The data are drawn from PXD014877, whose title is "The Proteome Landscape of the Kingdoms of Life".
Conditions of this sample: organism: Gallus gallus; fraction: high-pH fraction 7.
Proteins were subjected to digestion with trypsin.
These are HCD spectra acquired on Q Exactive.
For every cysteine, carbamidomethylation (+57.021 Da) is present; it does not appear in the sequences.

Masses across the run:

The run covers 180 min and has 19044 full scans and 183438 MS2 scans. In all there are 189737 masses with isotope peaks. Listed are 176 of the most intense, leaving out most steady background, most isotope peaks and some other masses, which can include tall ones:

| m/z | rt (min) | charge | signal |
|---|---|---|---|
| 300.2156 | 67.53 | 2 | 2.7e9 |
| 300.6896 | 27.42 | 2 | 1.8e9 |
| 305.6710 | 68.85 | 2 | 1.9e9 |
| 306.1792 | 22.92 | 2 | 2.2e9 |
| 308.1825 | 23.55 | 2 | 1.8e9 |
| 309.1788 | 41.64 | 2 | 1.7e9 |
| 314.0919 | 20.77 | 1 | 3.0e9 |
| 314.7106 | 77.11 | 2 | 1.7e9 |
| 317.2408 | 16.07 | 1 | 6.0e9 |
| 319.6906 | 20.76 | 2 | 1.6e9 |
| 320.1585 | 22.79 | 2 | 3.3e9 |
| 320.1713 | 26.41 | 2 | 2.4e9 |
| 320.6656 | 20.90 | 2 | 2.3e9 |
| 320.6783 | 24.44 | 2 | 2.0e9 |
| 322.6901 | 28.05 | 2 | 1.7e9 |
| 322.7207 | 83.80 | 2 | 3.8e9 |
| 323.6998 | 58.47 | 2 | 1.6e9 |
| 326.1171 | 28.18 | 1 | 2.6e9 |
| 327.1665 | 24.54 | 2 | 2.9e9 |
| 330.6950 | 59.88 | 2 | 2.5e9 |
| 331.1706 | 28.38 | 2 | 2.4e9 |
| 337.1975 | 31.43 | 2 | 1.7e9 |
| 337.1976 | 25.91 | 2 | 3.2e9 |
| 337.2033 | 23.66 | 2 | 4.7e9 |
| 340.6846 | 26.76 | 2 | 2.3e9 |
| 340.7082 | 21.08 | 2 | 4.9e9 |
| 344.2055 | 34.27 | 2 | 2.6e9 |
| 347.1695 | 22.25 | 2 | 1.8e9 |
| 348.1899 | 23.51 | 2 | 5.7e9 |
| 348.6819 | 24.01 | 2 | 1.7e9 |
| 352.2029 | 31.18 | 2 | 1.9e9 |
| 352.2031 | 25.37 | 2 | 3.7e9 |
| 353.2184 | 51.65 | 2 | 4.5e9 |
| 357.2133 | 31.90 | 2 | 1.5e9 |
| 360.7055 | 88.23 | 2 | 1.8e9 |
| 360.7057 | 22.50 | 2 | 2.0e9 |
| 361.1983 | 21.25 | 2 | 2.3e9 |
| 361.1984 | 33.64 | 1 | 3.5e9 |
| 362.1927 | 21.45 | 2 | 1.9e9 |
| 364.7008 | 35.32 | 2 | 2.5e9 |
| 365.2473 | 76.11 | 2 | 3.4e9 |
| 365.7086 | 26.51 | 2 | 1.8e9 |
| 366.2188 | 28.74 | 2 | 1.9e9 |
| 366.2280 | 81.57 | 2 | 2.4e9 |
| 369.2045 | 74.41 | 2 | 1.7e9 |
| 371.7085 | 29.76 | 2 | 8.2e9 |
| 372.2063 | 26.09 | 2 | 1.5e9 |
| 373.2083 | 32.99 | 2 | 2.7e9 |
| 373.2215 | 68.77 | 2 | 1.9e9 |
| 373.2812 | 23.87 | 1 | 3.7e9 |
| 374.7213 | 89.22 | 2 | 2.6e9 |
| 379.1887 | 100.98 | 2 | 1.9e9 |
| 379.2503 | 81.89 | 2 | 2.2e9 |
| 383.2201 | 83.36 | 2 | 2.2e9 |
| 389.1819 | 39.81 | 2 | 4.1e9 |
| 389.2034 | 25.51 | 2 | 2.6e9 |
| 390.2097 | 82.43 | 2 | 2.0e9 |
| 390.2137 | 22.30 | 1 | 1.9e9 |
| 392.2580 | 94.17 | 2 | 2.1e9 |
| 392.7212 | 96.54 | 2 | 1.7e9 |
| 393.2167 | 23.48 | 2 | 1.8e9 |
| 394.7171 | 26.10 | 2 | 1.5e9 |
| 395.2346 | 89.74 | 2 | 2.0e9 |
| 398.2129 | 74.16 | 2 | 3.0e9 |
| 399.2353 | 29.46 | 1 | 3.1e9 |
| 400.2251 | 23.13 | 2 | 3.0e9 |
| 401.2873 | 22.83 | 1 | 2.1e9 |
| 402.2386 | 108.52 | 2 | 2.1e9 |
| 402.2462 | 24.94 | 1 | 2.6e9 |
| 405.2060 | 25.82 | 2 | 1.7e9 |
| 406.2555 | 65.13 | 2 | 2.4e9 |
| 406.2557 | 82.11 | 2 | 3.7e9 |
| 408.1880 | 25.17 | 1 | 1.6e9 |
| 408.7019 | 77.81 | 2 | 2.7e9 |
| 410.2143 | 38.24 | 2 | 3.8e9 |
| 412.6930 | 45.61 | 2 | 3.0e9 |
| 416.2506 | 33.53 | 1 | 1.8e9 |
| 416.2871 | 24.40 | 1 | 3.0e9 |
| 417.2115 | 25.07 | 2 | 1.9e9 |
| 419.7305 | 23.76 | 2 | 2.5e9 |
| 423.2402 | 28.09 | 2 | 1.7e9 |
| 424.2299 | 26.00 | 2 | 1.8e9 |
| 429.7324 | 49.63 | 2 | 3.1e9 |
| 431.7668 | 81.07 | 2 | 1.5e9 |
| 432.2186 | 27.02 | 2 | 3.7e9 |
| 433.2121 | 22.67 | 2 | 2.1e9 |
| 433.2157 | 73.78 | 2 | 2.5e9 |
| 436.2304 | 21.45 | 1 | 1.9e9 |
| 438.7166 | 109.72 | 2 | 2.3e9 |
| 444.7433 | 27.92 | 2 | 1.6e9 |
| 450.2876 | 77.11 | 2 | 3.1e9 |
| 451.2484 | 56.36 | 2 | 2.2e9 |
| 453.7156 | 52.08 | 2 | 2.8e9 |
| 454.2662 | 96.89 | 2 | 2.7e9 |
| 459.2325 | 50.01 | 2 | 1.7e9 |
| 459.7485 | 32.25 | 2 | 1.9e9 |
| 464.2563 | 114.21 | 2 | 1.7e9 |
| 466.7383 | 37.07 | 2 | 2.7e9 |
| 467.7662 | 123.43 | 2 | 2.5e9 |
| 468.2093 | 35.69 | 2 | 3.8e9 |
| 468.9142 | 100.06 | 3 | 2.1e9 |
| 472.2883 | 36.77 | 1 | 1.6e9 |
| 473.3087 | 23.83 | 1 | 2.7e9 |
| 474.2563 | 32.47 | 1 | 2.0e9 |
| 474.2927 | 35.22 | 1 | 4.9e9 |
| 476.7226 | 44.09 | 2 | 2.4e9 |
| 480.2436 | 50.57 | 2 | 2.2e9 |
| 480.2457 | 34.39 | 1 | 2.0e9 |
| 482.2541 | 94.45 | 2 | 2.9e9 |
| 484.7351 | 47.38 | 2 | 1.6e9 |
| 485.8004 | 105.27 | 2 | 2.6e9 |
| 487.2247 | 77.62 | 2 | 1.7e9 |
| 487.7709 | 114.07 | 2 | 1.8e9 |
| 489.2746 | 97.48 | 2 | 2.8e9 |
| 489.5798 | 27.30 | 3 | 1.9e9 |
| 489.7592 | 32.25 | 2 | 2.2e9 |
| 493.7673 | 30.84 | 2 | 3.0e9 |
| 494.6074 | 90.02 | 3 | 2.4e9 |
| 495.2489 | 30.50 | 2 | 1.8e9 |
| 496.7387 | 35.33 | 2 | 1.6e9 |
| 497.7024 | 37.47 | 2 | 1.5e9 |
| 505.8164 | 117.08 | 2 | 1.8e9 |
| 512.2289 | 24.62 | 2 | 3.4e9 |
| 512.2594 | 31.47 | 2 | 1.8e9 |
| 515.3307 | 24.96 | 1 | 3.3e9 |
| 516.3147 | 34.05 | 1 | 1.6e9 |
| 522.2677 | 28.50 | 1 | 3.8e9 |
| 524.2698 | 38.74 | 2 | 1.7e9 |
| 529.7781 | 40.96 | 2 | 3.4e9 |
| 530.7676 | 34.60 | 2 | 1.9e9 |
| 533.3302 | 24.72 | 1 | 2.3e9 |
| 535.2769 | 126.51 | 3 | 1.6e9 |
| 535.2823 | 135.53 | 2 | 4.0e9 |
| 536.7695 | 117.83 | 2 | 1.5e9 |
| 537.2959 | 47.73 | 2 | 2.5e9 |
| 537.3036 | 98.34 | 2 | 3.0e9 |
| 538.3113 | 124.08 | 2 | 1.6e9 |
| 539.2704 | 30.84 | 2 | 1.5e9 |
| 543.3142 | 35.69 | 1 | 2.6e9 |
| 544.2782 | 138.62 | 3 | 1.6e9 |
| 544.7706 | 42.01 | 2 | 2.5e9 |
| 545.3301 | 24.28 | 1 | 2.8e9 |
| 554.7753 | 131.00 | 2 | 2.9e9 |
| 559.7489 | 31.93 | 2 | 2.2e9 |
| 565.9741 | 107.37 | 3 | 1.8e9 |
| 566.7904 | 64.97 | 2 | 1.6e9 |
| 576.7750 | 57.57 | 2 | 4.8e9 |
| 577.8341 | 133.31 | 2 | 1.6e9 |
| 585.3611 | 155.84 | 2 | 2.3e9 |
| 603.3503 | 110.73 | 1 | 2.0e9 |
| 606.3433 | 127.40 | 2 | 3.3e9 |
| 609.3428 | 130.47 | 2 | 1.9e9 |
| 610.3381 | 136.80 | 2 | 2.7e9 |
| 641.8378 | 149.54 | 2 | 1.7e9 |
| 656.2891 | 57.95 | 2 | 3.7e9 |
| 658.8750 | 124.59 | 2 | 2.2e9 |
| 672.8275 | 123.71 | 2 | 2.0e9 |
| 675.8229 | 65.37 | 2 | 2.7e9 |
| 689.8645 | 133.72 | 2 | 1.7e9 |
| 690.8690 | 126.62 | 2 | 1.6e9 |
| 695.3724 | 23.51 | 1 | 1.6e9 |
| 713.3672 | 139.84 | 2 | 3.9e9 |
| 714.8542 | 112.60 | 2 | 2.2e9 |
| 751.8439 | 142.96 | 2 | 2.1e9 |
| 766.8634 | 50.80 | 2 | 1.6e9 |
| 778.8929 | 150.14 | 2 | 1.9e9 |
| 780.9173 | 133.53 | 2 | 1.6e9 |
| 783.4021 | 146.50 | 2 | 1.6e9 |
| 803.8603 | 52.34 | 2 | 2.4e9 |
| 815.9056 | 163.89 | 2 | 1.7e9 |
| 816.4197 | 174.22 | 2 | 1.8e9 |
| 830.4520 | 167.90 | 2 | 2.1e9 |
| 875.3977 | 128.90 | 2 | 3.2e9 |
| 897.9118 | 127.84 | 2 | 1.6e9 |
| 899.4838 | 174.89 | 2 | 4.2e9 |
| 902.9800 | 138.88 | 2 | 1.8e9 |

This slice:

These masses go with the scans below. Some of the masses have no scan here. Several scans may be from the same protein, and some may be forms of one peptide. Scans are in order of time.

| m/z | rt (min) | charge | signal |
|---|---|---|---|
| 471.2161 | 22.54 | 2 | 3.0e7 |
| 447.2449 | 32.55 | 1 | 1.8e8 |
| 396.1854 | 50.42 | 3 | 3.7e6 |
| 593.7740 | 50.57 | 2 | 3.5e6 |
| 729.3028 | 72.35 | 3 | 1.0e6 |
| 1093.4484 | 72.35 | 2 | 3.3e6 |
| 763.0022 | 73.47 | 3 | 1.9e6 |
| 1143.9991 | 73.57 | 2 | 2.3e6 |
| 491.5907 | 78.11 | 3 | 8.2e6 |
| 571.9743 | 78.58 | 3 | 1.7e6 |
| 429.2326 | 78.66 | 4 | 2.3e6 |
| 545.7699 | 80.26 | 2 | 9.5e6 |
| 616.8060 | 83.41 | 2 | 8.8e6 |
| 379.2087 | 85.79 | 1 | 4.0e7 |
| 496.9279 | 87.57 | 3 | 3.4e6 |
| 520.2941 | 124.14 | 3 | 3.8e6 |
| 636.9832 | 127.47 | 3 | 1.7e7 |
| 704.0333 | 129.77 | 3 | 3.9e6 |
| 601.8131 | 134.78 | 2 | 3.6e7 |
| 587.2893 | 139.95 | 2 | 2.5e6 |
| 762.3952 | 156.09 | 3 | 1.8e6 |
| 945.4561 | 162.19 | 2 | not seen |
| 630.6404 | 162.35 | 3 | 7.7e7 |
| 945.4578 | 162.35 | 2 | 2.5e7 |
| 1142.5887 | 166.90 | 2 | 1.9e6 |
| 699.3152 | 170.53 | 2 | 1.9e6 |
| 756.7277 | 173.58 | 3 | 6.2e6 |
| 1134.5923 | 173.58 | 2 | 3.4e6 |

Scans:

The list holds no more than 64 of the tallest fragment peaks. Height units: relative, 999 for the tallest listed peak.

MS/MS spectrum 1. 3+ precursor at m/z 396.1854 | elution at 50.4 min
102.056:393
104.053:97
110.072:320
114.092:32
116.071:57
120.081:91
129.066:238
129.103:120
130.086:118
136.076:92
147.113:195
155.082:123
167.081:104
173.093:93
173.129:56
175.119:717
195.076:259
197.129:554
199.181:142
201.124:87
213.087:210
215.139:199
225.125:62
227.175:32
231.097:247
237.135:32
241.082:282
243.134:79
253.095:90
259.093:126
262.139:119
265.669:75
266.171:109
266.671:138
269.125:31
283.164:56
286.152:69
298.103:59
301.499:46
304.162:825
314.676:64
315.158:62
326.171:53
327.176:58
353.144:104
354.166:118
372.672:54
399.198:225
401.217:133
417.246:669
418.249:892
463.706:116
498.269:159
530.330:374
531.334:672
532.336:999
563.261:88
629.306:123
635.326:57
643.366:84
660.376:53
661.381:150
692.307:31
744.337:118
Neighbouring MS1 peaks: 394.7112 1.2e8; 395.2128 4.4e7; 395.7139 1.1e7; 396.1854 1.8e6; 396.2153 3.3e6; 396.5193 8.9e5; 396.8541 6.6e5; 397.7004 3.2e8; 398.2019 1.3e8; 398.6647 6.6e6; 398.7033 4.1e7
Fragment matches: y1 at 147.113 | y2 at 262.139 | y3 at 399.198 | y4 at 498.269 | y5 at 629.306 | y5++ at 315.158 | y6 at 744.337 | y6++ at 372.672 | b2 at 243.134 | y1-H2O at 129.103 | y1-NH3 at 130.086 | y8-H2O++ at 463.706 | b2-H2O at 225.125 | b3-H2O at 354.166 | a1 at 102.056 | a2 at 215.139 | imm(M) at 104.053 | imm(H) at 110.072
Top candidate: EIEADMVHDK (99%)

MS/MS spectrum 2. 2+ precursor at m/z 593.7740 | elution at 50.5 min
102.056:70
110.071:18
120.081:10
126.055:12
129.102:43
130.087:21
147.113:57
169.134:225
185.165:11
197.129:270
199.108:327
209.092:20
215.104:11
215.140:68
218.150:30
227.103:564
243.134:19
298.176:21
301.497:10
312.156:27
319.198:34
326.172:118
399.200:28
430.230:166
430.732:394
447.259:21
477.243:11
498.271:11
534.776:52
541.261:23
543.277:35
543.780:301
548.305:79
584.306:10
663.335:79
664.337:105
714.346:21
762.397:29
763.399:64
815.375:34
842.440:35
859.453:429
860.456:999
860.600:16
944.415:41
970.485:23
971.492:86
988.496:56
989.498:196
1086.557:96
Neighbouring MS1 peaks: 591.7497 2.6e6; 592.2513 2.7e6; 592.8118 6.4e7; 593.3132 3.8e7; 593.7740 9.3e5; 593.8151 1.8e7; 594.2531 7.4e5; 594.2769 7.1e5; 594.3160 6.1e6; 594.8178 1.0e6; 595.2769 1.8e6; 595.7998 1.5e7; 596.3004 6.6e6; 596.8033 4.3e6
Same neutral mass as scan 1, at another charge and at about the same time. The peaks in common include that scan's b2, y1, y3 and y4.
Fragment matches: y1 at 147.113 | y3 at 399.200 | y4 at 498.271 | y7 at 815.375 | y8 at 944.415 | b2 at 243.134 | y1-H2O at 129.102 | y1-NH3 at 130.087 | a1 at 102.056 | a2 at 215.140 | imm(H) at 110.071
Top candidate: EIEADMVHDK (90%)
Apparently also in the isolation window: VPEPVDTQTAK/2 at m/z 592.81, with b2 at 197.129 | y2 at 218.150 | y3 at 319.198 | b3 at 326.172 | y4 at 447.259 | y5 at 548.305 | y6 at 663.335 | y7 at 762.397 | y8 at 859.453 | y9 at 988.496

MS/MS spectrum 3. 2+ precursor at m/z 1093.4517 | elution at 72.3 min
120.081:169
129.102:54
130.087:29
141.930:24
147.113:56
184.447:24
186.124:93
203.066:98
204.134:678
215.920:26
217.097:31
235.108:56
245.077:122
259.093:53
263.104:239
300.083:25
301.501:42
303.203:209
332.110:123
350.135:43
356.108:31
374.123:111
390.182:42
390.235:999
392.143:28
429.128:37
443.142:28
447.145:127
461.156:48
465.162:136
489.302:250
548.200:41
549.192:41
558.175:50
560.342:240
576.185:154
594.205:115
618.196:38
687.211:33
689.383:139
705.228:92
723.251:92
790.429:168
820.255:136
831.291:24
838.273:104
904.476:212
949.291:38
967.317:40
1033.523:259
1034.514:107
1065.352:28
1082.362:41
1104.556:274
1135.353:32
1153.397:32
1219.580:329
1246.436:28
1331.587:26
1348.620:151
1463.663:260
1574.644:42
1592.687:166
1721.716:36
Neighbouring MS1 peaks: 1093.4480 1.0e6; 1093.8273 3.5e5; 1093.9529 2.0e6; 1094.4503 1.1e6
Fragment matches: y1 at 147.113 | y2 at 204.134 | y3 at 303.203 | y4 at 390.235 | y5 at 489.302 | y6 at 560.342 | y7 at 689.383 | y8 at 790.429 | y9 at 904.476 | y10 at 1033.523 | y11 at 1104.556 | y12 at 1219.580 | y13 at 1348.620 | y14 at 1463.663 | y15 at 1592.687 | y16 at 1721.716 | b2 at 263.104 | b3 at 350.135 | b4 at 465.162 | b5 at 594.205 | b6 at 723.251 | b7 at 838.273 | b8 at 967.317 | b10 at 1153.397 | y1-H2O at 129.102 | y1-NH3 at 130.087 | y2-H2O at 186.124 | y13-NH3 at 1331.587 | b4-H2O at 447.145 | b6-H2O at 705.228 | b7-H2O at 820.255 | a2 at 235.108 | DS internal at 203.066 | DE internal at 245.077 | EE internal at 259.093 | SDE internal at 332.110 | DEE-H2O internal at 356.108 | DEE internal at 374.123 | imm(F) at 120.081
Top candidate: FDSDEEDEDAENTEAVSVGK (99%)

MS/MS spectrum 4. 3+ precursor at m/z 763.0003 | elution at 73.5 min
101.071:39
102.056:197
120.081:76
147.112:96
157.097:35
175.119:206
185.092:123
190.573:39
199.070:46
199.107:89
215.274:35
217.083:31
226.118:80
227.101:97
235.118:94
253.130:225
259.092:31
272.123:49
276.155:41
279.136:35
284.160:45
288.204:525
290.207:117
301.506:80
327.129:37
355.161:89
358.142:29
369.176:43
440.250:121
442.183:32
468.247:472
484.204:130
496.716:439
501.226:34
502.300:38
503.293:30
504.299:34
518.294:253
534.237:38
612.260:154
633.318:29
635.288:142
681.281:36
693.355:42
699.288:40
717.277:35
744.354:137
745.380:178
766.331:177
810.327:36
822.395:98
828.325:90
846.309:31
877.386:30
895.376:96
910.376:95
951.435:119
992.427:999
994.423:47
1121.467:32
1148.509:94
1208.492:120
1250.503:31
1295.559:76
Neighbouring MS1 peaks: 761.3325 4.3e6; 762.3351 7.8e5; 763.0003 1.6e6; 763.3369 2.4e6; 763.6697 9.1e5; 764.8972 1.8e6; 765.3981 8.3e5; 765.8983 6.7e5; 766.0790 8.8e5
Fragment matches: y1 at 147.112 | y2 at 276.155 | y4 at 534.237 | y5 at 635.288 | y6 at 766.331 | y7 at 895.376 | y8 at 992.427 | y8++ at 496.716 | y9 at 1121.467 | y10 at 1208.492 | y15++ at 910.376 | b2 at 185.092 | b3 at 272.123 | b4 at 369.176 | b5 at 468.247 | b7 at 693.355 | b8 at 822.395 | b9 at 951.435 | b12 at 1295.559 | b11-H2O at 1148.509 | a2 at 157.097 | a5 at 440.250 | SE-H2O internal at 199.070 | EP-CO internal at 199.107 | SE internal at 217.083 | PQ internal at 226.118 | EP internal at 227.101 | EE internal at 259.092 | SPV internal at 284.160 | PQE internal at 355.161 | PEM internal at 358.142 | PQEE internal at 484.204 | PQEEQ internal at 612.260 | PQEEQS internal at 699.288 | PEMTEE internal at 717.277 | imm(Q) at 101.071 | imm(E) at 102.056
Top candidate: SPSPVPQEEQSEPEMTEEEK (99%)

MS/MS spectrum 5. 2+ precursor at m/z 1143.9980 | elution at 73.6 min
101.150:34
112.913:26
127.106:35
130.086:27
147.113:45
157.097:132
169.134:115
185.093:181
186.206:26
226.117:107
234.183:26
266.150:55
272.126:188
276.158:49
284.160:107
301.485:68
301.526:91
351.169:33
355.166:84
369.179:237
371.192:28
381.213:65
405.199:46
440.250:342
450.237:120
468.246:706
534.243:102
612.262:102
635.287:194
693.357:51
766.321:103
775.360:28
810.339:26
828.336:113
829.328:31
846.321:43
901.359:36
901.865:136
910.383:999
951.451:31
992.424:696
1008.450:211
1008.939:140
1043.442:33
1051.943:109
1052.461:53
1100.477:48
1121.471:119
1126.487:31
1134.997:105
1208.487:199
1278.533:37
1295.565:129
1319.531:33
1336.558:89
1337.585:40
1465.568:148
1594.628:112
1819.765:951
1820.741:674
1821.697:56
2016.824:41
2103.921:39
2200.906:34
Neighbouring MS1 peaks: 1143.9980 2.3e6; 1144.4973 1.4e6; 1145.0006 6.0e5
The same neutral mass as scan 4, in a different charge state and at about the same time. The peaks in common include scan 4's y2, y4, y5, y6, y8, y9, y10 and y15++.
Fragment matches: y1 at 147.113 | y2 at 276.158 | y3 at 405.199 | y4 at 534.243 | y5 at 635.287 | y6 at 766.321 | y8 at 992.424 | y9 at 1121.471 | y10 at 1208.487 | y11 at 1336.558 | y13 at 1594.628 | y15 at 1819.765 | y15++ at 910.383 | y17++ at 1008.450 | y18++ at 1051.943 | y19++ at 1100.477 | b2 at 185.093 | b3 at 272.126 | b4 at 369.179 | b5 at 468.246 | b7 at 693.357 | b9 at 951.451 | b12 at 1295.565 | y1-NH3 at 130.086 | y11-NH3 at 1319.531 | y15-H2O++ at 901.359 | y15-NH3++ at 901.865 | y18-NH3++ at 1043.442 | b4-H2O at 351.169 | b5-H2O at 450.237 | b12-NH3 at 1278.533 | a2 at 157.097 | a5 at 440.250 | parent-H2O++ at 1134.997 | PQ internal at 226.117 | SPV-H2O internal at 266.150 | SPV internal at 284.160 | PSPV internal at 381.213 | PQEEQ internal at 612.262
Top candidate: SPSPVPQEEQSEPEMTEEEK (99%)

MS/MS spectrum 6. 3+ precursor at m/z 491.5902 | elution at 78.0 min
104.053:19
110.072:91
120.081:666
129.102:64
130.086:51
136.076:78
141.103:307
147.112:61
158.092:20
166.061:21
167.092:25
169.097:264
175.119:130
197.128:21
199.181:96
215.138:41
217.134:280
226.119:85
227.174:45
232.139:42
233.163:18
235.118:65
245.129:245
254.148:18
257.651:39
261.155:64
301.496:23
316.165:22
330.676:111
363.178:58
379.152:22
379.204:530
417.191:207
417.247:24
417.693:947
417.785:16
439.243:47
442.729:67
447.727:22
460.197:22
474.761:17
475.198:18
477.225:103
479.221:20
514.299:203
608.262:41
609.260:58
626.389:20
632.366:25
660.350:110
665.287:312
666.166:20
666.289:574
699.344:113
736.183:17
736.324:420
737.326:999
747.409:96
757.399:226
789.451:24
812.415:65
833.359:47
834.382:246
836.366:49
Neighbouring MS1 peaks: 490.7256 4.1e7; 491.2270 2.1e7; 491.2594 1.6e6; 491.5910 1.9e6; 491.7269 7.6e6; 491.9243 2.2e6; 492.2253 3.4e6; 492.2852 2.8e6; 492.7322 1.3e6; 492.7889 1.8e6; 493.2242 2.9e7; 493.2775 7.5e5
Fragment matches: y1 at 147.112 | y4 at 417.247 | y5 at 514.299 | y5++ at 257.651 | b2 at 261.155 | b6 at 699.344 | b7 at 812.415 | y1-H2O at 129.102 | y1-NH3 at 130.086 | y7-NH3 at 757.399 | y7-NH3++ at 379.204 | a2 at 233.163 | PGV internal at 254.148 | imm(M) at 104.053 | imm(H) at 110.072 | imm(F) at 120.081
Top candidate: IFHTAELM(+15.99)PGVNK (98%)
Apparently also in the isolation window: FPAGMNMGR/2 at m/z 490.73, with y1 at 175.119 | y2 at 232.139 | b2 at 245.129 | b3 at 316.165 | y3 at 363.178 | y5 at 608.262 | y6 at 665.287 | y7 at 736.324

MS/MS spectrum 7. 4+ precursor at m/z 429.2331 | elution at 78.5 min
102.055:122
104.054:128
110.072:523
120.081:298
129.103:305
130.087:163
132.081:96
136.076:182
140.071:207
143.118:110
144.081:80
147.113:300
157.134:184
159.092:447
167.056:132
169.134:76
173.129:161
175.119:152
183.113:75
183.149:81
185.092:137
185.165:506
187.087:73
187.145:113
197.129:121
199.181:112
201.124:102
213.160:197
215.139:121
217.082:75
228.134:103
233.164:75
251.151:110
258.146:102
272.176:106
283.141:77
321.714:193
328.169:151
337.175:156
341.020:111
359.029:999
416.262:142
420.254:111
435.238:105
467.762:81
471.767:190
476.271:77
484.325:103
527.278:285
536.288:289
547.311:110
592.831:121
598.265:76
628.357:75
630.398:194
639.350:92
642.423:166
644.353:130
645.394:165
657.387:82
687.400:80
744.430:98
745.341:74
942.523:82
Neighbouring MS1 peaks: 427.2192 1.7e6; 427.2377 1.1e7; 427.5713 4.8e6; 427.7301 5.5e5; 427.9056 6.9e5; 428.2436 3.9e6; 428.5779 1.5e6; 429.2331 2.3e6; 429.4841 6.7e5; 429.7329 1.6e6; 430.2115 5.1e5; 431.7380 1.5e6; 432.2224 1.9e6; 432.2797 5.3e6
Fragment matches: y1 at 147.113 | y4 at 476.271 | y5 at 547.311 | y8++ at 467.762 | y9++ at 536.288 | y10++ at 592.831 | y1-H2O at 129.103 | y1-NH3 at 130.087 | y2-H2O at 258.146 | y9-H2O++ at 527.278 | a1 at 102.055 | imm(H) at 110.072 | imm(W) at 159.092
Top candidate: ETWILHHHIATVEK (90%)

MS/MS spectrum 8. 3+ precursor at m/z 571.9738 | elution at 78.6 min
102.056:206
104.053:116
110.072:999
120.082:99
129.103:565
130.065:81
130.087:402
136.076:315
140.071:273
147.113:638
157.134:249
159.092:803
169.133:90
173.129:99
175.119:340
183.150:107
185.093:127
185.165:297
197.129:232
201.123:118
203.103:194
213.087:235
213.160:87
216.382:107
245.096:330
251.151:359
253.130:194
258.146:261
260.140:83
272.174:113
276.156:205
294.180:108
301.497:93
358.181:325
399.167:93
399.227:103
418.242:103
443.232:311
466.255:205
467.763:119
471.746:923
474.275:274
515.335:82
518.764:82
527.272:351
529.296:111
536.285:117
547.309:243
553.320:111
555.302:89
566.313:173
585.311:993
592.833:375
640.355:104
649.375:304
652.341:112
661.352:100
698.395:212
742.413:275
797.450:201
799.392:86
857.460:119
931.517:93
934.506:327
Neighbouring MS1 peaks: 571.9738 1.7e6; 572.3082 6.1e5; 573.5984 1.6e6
Same neutral mass as scan 7, in a different charge state and at about the same time. Shared peaks include that scan's y1, y5, y8++, y9++ and y10++.
Fragment matches: y1 at 147.113 | y2 at 276.156 | y5 at 547.309 | y7 at 797.450 | y7++ at 399.227 | y8 at 934.506 | y8++ at 467.763 | y9++ at 536.285 | y10++ at 592.833 | y11++ at 649.375 | y12++ at 742.413 | y1-H2O at 129.103 | y1-NH3 at 130.087 | y2-H2O at 258.146 | y5-H2O at 529.296 | y11-H2O++ at 640.355 | b2-H2O at 213.087 | b3-H2O at 399.167 | b8-H2O++ at 518.764 | b11-H2O++ at 661.352 | a1 at 102.056 | a2 at 203.103 | parent++ at 857.460 | TV-CO internal at 173.129 | TV internal at 201.123 | LH internal at 251.151 | imm(H) at 110.072 | imm(W) at 159.092
Top candidate: ETWILHHHIATVEK (99%)

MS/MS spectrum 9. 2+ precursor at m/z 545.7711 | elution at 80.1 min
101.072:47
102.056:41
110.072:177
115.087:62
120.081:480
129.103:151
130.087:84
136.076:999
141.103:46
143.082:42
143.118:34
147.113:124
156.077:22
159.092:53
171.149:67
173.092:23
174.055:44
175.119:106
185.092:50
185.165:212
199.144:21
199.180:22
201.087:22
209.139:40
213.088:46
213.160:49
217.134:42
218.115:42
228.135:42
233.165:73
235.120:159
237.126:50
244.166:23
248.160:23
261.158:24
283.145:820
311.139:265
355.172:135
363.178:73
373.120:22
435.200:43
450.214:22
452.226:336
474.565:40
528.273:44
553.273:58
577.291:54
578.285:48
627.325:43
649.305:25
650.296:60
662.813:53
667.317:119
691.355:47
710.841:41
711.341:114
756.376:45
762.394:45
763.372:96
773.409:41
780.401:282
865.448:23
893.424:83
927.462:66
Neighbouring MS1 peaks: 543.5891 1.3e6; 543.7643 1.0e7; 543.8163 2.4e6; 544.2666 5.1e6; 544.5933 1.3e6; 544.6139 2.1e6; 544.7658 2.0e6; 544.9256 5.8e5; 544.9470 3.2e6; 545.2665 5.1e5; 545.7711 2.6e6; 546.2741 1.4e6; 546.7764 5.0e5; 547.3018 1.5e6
Fragment matches: y2 at 218.115 | y3 at 355.172 | y4 at 452.226 | y5 at 553.273 | y6 at 667.317 | y7 at 780.401 | y8 at 927.462 | b2 at 311.139 | y2-NH3 at 201.087 | y4-NH3 at 435.200 | y6-H2O at 649.305 | y6-NH3 at 650.296 | y7-H2O at 762.394 | y7-NH3 at 763.372 | a2 at 283.145 | LN internal at 228.135 | FL-CO internal at 233.165 | PH internal at 235.120 | FL internal at 261.158 | PHQ internal at 363.178 | imm(Q) at 101.072 | imm(H) at 110.072 | imm(F) at 120.081 | imm(Y) at 136.076
Top candidate: YFLNTPHQA (99%)

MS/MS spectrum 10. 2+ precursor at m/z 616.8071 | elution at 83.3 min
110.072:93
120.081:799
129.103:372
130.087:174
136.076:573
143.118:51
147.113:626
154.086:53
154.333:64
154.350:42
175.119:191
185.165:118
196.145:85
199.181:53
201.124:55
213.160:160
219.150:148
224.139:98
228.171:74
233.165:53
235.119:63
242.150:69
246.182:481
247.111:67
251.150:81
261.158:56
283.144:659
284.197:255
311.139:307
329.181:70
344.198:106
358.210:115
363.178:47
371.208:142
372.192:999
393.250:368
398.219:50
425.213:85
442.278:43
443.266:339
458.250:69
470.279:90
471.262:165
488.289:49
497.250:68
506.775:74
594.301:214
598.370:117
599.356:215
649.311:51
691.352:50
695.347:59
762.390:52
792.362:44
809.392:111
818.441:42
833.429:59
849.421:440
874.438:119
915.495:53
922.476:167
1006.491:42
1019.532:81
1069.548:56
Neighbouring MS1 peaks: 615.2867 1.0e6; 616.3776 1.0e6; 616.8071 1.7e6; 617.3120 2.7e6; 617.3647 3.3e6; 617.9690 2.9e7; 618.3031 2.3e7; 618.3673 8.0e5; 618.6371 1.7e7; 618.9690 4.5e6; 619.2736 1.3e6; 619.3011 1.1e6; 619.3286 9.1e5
Relative to scan 9, the neutral mass is about 142.07 Da heavier. Recurring here: that scan's b2. Shifted by that mass: that scan's y3 to 497.250 (y5 here), y4 to 594.301 (y6 here), y5 to 695.347 (y7 here), y6 to 809.392 (y8 here), y7 to 922.476 (y9 here).
Fragment matches: y5 at 497.250 | y6 at 594.301 | y7 at 695.347 | y8 at 809.392 | y9 at 922.476 | y10 at 1069.548 | b2 at 311.139 | y8-NH3 at 792.362 | a2 at 283.144 | LNT internal at 329.181 | PHQ internal at 363.178 | imm(H) at 110.072 | imm(F) at 120.081 | imm(Y) at 136.076
Top candidate: YFLNTPHQAAA (95%)

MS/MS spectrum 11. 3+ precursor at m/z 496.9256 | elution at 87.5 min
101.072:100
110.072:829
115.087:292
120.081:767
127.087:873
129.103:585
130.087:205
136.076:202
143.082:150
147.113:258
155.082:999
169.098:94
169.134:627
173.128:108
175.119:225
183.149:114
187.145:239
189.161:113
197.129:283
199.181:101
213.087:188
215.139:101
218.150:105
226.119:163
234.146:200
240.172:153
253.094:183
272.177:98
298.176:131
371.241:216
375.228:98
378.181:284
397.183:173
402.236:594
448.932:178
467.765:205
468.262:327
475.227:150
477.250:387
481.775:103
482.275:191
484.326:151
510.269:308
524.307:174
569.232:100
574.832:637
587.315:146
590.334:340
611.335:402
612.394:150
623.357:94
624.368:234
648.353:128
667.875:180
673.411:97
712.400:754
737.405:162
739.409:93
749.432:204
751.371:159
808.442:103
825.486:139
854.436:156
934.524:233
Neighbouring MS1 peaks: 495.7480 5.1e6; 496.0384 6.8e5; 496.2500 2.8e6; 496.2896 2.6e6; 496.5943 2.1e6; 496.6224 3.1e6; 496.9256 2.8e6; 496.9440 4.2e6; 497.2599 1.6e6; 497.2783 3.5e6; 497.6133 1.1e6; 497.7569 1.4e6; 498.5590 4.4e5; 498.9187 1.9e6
Fragment matches: y1 at 147.113 | y2 at 218.150 | y3 at 378.181 | y4 at 477.250 | y5 at 590.334 | y6 at 737.405 | y7 at 808.442 | b5 at 468.262 | b8 at 751.371 | y1-H2O at 129.103 | y1-NH3 at 130.087 | b3-NH3 at 226.119 | imm(Q) at 101.072 | imm(F) at 120.081
Top candidate: GGKPQPDAFLVCAK selected as M+1 (90%)

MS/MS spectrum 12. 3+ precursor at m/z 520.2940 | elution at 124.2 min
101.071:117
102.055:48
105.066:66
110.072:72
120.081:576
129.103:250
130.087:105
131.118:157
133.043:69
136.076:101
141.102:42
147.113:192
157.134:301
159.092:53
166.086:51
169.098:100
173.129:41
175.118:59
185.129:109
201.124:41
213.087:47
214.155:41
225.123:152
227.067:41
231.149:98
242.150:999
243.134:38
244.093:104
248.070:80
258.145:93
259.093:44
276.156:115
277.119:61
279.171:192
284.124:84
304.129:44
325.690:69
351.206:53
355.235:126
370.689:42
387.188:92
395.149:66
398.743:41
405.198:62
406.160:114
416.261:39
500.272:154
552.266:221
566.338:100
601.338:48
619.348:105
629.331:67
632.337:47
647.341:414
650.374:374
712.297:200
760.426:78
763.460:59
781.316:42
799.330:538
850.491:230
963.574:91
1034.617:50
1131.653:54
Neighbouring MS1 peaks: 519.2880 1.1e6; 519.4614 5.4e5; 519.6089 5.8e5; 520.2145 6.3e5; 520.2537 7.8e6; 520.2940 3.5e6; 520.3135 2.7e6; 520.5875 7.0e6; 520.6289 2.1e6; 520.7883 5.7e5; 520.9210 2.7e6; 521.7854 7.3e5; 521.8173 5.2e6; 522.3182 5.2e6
Fragment matches: y1 at 175.118 | y3 at 416.261 | y5 at 650.374 | y5++ at 325.690 | y6 at 763.460 | y7 at 850.491 | y8 at 963.574 | y9 at 1034.617 | y10 at 1131.653 | y10++ at 566.338 | b2 at 185.129 | a2 at 157.134 | imm(Q) at 101.071 | imm(H) at 110.072
Top candidate: ALQDPALSLPHLQR (99%)

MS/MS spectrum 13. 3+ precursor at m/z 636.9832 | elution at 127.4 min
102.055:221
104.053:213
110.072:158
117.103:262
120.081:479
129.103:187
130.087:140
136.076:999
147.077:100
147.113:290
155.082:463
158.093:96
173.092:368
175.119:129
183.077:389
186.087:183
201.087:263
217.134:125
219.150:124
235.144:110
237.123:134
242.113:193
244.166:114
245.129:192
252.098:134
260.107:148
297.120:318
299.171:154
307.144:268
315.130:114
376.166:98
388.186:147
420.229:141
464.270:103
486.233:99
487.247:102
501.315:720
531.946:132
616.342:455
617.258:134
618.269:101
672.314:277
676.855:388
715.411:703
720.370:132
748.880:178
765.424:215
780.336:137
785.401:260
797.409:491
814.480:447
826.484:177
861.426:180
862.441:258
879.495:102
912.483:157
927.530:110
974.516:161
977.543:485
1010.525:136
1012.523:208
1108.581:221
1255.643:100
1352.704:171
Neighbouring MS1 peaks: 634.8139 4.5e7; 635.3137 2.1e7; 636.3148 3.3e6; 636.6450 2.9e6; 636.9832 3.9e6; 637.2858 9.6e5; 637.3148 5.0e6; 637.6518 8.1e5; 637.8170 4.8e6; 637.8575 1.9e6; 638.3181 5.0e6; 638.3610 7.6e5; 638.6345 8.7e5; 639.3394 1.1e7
Fragment matches: y1 at 147.113 | y2 at 244.166 | y4 at 501.315 | y5 at 616.342 | y6 at 715.411 | y7 at 814.480 | y8 at 977.543 | y9 at 1108.581 | y10 at 1255.643 | y11 at 1352.704 | y11++ at 676.855 | y12++ at 720.370 | y13++ at 748.880 | y14++ at 797.409 | y14+++ at 531.946 | b2 at 201.087 | b3 at 315.130 | y1-H2O at 129.103 | y1-NH3 at 130.087 | b2-H2O at 183.077 | b3-H2O at 297.120 | a1 at 102.055 | a2 at 173.092 | PG internal at 155.082 | AN-CO internal at 158.093 | AN internal at 186.087 | PF-CO internal at 217.134 | PGS internal at 242.113 | PF internal at 245.129 | PFM internal at 376.166 | PGSPF internal at 486.233 | imm(M) at 104.053 | imm(F) at 120.081 | imm(Y) at 136.076
Top candidate: EANPGSPFMYVVDTRPK selected as M+1 (99%)

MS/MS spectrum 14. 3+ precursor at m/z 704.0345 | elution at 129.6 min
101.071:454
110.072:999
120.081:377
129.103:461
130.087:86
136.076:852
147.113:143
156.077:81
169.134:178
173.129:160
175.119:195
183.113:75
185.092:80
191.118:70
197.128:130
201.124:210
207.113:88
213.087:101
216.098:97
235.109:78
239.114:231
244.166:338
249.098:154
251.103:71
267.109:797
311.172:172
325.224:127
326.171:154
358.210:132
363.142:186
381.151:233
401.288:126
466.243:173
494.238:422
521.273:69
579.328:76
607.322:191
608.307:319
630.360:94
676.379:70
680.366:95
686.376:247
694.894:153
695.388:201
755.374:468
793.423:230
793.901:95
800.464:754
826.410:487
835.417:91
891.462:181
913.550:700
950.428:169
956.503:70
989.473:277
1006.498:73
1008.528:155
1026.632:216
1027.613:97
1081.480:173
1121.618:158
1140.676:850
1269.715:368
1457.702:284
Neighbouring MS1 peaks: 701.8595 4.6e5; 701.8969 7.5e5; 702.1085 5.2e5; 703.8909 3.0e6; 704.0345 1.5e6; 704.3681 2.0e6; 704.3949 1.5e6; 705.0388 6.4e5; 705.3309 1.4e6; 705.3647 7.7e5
Fragment matches: y1 at 147.113 | y2 at 244.166 | y3 at 358.210 | y4 at 521.273 | y5 at 608.307 | y6 at 755.374 | y7 at 826.410 | y8 at 989.473 | y12 at 1457.702 | y15++ at 891.462 | b2 at 201.124 | b10 at 1121.618 | y1-H2O at 129.103 | y1-NH3 at 130.087 | b2-H2O at 183.113 | b3-H2O at 311.172 | a2 at 173.129 | PVK internal at 325.224 | PVKPEE internal at 680.366 | imm(Q) at 101.071 | imm(F) at 120.081 | imm(Y) at 136.076
Top candidate: LSQPVKPEELYAFSYNPK (99%)
Apparently also in the isolation window: HENIIGINDIIR/2 at m/z 703.89, with y1 at 175.119 | b2 at 267.109 | b3 at 381.151 | y3 at 401.288 | b4 at 494.238 | b5 at 607.322 | y5 at 630.360 | y7 at 800.464 | y8 at 913.550 | b9 at 1006.498 | y9 at 1026.632 | y10 at 1140.676 | y11 at 1269.715

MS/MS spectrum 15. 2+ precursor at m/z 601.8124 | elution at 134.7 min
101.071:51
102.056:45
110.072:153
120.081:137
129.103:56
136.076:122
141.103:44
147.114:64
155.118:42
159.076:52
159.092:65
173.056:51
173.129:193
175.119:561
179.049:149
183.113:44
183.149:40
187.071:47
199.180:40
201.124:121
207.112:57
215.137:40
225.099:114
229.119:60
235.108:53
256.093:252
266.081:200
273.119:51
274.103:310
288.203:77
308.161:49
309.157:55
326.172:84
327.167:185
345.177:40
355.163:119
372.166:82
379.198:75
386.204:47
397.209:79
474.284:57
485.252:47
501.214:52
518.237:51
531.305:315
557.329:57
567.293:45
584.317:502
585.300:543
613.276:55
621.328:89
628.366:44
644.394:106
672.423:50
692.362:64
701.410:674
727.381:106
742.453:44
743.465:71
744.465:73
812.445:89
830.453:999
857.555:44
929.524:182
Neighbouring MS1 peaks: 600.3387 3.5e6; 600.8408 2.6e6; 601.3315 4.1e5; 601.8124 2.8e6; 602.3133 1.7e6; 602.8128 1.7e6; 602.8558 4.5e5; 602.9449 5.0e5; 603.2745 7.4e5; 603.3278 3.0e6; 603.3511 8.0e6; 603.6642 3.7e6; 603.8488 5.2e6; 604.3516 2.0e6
Fragment matches: y1 at 175.119 | y2 at 288.203 | y3 at 474.284 | y4 at 531.305 | y5 at 644.394 | y6 at 701.410 | y7 at 830.453 | y8 at 929.524 | b2 at 173.056 | b3 at 274.103 | y7-H2O at 812.445 | b3-H2O at 256.093 | b4-H2O at 355.163 | EG-CO internal at 159.076 | TV-CO internal at 173.129 | TV-H2O internal at 183.113 | EG internal at 187.071 | TV internal at 201.124 | VE internal at 229.119 | imm(E) at 102.056 | imm(W) at 159.092
Top candidate: GDTVEGLGWLR (99%)

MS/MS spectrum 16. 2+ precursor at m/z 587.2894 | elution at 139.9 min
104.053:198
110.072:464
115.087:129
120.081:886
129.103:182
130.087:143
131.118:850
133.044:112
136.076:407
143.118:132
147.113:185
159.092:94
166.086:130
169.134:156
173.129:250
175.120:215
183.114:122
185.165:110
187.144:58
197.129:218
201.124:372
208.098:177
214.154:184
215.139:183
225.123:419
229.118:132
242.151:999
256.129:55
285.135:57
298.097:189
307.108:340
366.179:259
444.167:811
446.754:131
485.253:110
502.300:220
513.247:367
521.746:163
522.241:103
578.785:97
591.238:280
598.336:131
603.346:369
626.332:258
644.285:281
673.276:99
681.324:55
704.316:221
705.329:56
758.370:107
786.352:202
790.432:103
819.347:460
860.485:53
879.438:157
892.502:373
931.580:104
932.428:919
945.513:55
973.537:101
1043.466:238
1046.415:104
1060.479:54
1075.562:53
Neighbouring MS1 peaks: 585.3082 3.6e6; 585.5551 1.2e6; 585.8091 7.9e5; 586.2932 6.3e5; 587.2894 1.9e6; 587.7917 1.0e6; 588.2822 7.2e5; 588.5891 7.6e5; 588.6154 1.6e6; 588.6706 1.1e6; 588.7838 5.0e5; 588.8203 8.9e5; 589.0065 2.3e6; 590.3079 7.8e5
Fragment matches: y2 at 307.108 | y3 at 444.167 | y4 at 591.238 | y5 at 704.316 | y6 at 819.347 | y7 at 932.428 | y8 at 1060.479 | b2 at 242.151 | y8-NH3 at 1043.466 | y8-H2O++ at 521.746 | y8-NH3++ at 522.241 | b2-NH3 at 225.123 | a2 at 214.154 | parent-NH3++ at 578.785 | LD-CO internal at 201.124 | LD internal at 229.118 | FH internal at 285.135 | HC internal at 298.097 | DLFH internal at 513.247 | imm(H) at 110.072 | imm(F) at 120.081 | imm(C(cam)) at 133.044
Top candidate: LQLDLFHCQ (99%)

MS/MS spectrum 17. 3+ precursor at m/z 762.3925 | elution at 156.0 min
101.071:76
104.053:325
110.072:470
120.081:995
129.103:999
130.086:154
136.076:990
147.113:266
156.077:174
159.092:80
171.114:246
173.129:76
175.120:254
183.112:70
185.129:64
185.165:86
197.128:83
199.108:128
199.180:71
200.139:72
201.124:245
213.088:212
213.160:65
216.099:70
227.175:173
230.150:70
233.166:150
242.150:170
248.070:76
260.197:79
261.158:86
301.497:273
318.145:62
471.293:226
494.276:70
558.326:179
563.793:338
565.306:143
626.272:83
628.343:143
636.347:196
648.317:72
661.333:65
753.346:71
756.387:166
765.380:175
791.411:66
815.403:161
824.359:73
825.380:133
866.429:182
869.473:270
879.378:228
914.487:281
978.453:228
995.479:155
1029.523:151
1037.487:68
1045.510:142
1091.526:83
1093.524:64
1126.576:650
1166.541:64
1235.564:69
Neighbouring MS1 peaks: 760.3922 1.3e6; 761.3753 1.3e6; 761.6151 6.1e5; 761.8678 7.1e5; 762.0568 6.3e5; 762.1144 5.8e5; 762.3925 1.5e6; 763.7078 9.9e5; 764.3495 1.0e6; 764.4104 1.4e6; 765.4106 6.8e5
Fragment matches: y1 at 147.113 | y2 at 260.197 | y4 at 471.293 | y5 at 558.326 | y9 at 1029.523 | y10 at 1126.576 | y10++ at 563.793 | b3 at 242.150 | b9 at 815.403 | b11 at 1045.510 | y1-H2O at 129.103 | y1-NH3 at 130.086 | a2 at 101.071 | parent-NH3+++ at 756.387 | imm(M) at 104.053
Top candidate: GALAAGM(+15.99)QVVMIPDENLSPNLK selected as M+1 (80%) or GALAAGMQVVM(+15.99)IPDENLSPNLK selected as M+1 (10%)
Localization is not certain.

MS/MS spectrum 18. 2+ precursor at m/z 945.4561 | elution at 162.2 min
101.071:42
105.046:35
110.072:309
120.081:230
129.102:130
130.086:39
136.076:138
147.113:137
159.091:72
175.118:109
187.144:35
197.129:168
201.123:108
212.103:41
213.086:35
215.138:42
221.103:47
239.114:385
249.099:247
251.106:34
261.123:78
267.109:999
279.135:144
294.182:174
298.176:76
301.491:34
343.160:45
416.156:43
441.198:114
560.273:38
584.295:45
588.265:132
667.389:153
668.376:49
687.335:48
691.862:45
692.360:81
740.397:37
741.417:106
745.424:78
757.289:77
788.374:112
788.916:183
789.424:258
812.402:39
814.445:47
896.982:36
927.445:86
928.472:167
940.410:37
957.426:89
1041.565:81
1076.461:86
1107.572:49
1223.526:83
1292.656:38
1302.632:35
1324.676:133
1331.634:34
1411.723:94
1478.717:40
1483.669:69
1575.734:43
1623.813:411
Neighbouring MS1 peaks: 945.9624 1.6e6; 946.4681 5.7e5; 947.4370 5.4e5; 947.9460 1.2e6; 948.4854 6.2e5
Fragment matches: y1 at 147.113 | y2 at 294.182 | y5 at 667.389 | y6 at 814.445 | y8 at 1041.565 | y11 at 1324.676 | y12 at 1411.723 | y14 at 1623.813 | y14++ at 812.402 | b2 at 267.109 | b10 at 1076.461 | b11 at 1223.526 | b13 at 1483.669 | y1-H2O at 129.102 | y1-NH3 at 130.086 | b2-H2O at 249.099 | a2 at 239.114 | PD internal at 213.086 | PY internal at 261.123 | imm(H) at 110.072 | imm(F) at 120.081 | imm(Y) at 136.076
Top candidate: HEPDSPGELNFPYIFK (99%)

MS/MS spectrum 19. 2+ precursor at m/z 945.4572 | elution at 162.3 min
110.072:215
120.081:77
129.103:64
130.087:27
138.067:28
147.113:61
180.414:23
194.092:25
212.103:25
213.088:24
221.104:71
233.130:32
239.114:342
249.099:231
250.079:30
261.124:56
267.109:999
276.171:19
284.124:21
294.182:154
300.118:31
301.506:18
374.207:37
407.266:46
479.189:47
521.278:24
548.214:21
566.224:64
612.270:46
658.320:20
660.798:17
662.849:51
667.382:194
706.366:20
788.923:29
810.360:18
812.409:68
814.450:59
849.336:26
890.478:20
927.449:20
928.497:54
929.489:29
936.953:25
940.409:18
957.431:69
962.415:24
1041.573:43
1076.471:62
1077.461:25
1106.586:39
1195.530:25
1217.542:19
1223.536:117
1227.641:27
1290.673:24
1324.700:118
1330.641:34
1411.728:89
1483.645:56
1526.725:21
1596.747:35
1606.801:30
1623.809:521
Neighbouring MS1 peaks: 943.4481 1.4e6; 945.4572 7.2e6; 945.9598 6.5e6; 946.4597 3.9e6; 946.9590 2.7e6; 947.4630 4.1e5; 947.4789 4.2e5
Same precursor as scan 18 and at about the same time. The peaks in common include scan 18's y2, y5, y6, y8, y11, y12, y14 and y14++.
Fragment matches: y1 at 147.113 | y2 at 294.182 | y3 at 407.266 | y5 at 667.382 | y6 at 814.450 | y7 at 928.497 | y8 at 1041.573 | y10 at 1227.641 | y11 at 1324.700 | y11++ at 662.849 | y12 at 1411.728 | y12++ at 706.366 | y14 at 1623.809 | y14++ at 812.409 | b2 at 267.109 | b4 at 479.189 | b5 at 566.224 | b8 at 849.336 | b9 at 962.415 | b10 at 1076.471 | b11 at 1223.536 | b11++ at 612.270 | b12++ at 660.798 | b13 at 1483.645 | b14 at 1596.747 | y1-H2O at 129.103 | y1-NH3 at 130.087 | y2-H2O at 276.171 | b2-H2O at 249.099 | b5-H2O at 548.214 | a2 at 239.114 | parent-NH3++ at 936.953 | PD internal at 213.088 | PY-CO internal at 233.130 | PY internal at 261.124 | PGE internal at 284.124 | PDS internal at 300.118 | PYI internal at 374.207 | FPYI internal at 521.278 | PGELNF internal at 658.320 | imm(H) at 110.072 | imm(F) at 120.081
Top candidate: HEPDSPGELNFPYIFK (99%)

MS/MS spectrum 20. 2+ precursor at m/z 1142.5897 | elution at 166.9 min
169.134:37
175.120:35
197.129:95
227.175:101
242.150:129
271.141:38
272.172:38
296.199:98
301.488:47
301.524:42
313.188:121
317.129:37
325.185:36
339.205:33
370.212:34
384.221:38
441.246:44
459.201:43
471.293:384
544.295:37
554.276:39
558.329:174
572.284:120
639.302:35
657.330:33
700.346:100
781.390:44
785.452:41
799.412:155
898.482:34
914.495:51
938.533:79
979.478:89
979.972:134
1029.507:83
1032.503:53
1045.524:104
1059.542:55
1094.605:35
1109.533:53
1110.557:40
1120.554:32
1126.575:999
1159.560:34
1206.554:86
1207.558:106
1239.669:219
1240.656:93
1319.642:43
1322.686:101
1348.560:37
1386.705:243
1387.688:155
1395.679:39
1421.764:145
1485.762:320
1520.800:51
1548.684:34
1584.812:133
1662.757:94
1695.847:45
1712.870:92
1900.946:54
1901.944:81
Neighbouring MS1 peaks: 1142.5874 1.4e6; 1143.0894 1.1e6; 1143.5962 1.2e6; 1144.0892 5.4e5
Fragment matches: y4 at 471.293 | y5 at 558.329 | y7 at 785.452 | y8 at 914.495 | y10 at 1126.575 | y11 at 1239.669 | y12 at 1386.705 | y13 at 1485.762 | y14 at 1584.812 | y15 at 1712.870 | y17 at 1900.946 | b3 at 242.150 | b4 at 313.188 | b5 at 384.221 | b6 at 441.246 | b7 at 572.284 | b8 at 700.346 | b9 at 799.412 | b10 at 898.482 | b11 at 1045.524 | y10-NH3 at 1109.533 | y13-CH4SO at 1421.764 | y15-NH3 at 1695.847 | b7-H2O at 554.276 | b12-CH4SO at 1094.605 | a7 at 544.295 | GMQ internal at 317.129 | PNL internal at 325.185 | y17 iso1 at 1901.944
Top candidate: GALAAGMQVVM(+15.99)IPDENLSPNLK (99%)

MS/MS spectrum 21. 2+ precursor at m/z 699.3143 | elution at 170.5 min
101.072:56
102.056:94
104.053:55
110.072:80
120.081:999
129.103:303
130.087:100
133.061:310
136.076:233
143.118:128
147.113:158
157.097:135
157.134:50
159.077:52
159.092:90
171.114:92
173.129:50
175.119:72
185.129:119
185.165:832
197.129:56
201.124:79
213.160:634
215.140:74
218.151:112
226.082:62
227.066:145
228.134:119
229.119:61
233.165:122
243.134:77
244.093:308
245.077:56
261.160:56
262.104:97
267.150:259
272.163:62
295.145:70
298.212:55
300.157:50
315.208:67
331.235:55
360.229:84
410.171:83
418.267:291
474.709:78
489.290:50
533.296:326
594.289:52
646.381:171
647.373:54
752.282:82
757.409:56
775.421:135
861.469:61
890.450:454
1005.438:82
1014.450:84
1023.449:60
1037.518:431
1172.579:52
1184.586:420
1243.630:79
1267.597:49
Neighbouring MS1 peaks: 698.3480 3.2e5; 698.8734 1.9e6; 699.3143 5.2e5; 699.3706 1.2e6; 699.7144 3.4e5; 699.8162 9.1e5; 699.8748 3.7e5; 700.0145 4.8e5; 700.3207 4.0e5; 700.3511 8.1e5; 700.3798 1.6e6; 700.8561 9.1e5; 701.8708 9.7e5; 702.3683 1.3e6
Fragment matches: y1 at 133.061 | y2 at 262.104 | b7 at 752.282 | b10 at 1023.449 | y2-H2O at 244.093 | y2-NH3 at 245.077 | b10-H2O at 1005.438 | a2 at 157.097 | LTG internal at 272.163 | GLE internal at 300.157 | imm(E) at 102.056 | imm(M) at 104.053 | imm(F) at 120.081
Top candidate: SPSMSDFLTGLEN (75%)

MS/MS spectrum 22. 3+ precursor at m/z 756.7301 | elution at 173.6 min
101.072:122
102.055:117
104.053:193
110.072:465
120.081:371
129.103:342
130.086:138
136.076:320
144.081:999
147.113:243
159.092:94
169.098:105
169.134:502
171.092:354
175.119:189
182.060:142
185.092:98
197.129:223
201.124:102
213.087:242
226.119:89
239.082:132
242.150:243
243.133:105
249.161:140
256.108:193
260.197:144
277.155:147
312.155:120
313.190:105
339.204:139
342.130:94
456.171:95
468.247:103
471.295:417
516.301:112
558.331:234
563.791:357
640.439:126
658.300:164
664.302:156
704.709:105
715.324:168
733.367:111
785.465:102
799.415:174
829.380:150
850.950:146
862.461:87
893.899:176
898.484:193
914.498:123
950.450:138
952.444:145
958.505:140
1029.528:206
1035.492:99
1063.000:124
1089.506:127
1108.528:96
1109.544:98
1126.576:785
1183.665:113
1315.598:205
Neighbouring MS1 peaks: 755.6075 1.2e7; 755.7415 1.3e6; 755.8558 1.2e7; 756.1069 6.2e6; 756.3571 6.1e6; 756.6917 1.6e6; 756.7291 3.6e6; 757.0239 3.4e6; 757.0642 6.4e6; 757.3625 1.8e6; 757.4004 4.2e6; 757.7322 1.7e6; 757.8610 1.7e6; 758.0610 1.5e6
Relative to scan 20, the neutral mass is about 16.00 Da lighter. The peaks in common include that scan's b3, b4, b9, b10, y4, y5, y8 and y10. Shifted by that mass: scan 20's b11 to 1029.528.
Fragment matches: y1 at 147.113 | y2 at 260.197 | y4 at 471.295 | y5 at 558.331 | y8 at 914.498 | y10 at 1126.576 | y10++ at 563.791 | b3 at 242.150 | b4 at 313.190 | b9 at 799.415 | b10 at 898.484 | b11 at 1029.528 | y1-H2O at 129.103 | y1-NH3 at 130.086 | y10-NH3 at 1109.544 | a2 at 101.072 | PDE internal at 342.130 | PDEN internal at 456.171 | imm(E) at 102.055 | imm(M) at 104.053
Top candidate: GALAAGMQVVMIPDENLSPNLK (99%)

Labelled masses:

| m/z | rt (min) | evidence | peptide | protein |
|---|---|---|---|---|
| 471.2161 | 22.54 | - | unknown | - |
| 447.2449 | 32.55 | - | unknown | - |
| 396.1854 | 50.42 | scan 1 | EIEADMVHDK | PNISR |
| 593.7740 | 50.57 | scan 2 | EIEADMVHDK | PNISR |
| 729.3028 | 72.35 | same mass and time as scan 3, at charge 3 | FDSDEEDEDAENTEAVSVGK | PNISR |
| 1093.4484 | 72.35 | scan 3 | FDSDEEDEDAENTEAVSVGK | PNISR |
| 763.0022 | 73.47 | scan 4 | SPSPVPQEEQSEPEMTEEEK | PNISR |
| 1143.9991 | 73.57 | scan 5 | SPSPVPQEEQSEPEMTEEEK | PNISR |
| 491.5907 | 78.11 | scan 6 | IFHTAELM(+15.99)PGVNK | PUDP |
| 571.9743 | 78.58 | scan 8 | ETWILHHHIATVEK | MTMR8 |
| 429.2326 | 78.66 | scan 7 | ETWILHHHIATVEK | MTMR8 |
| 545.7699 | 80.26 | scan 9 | YFLNTPHQA | HYI |
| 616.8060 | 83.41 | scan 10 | YFLNTPHQAAA | HYI |
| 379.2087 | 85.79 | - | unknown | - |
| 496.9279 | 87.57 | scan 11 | GGKPQPDAFLVCAK selected as M+1 | PUDP |
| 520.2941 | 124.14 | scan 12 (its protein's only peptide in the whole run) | ALQDPALSLPHLQR | IQGAP3 (rests on one peptide) |
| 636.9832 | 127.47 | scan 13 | EANPGSPFMYVVDTRPK selected as M+1 | MTMR8 |
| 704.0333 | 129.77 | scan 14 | LSQPVKPEELYAFSYNPK | MTMR8 |
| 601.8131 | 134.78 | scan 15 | GDTVEGLGWLR | HYI |
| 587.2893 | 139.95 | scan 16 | LQLDLFHCQ | HYI |
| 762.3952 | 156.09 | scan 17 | GALAAGM(+15.99)QVVMIPDENLSPNLK selected as M+1 (site uncertain) | PUDP |
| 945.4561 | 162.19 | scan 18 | HEPDSPGELNFPYIFK | HYI |
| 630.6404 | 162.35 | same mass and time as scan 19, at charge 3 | HEPDSPGELNFPYIFK | HYI |
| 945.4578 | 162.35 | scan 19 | HEPDSPGELNFPYIFK | HYI |
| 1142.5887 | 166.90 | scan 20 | GALAAGMQVVM(+15.99)IPDENLSPNLK | PUDP |
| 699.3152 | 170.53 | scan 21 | SPSMSDFLTGLEN (uncertain) | MTMR8, if the peptide is right |
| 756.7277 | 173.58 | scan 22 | GALAAGMQVVMIPDENLSPNLK | PUDP |
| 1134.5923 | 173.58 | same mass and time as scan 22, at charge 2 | GALAAGMQVVMIPDENLSPNLK | PUDP |

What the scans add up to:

- Scans 1, 2, 3, 4 and 5: 3 peptides of PNN interacting serine and arginine rich protein (PNISR, A0A8V0XJC7). These scans cover residues 289-308, 312-331 and 475-484 of its 821 residues.
- Scans 6, 11, 17, 20 and 22: 3 peptides of Pseudouridine-5'-phosphatase (PUDP, A0A8V0XCI7). These scans cover residues 97-109, 159-172 and 195-216 of its 240 residues.
- Scans 7, 8, 13 and 14: 3 peptides of Phosphatidylinositol-3,5-bisphosphate 3-phosphatase MTMR8 (MTMR8, Q5F452). These scans cover residues 47-60, 100-117 and 228-244 of its 629 residues. Scan 21 may belong here too.
- Scans 9, 10, 15, 16, 18 and 19: 5 peptides of Putative hydroxypyruvate isomerase (HYI, A0A8V0ZK35). These scans cover residues 160-170, 182-190, 219-234 and 253-263 of its 281 residues.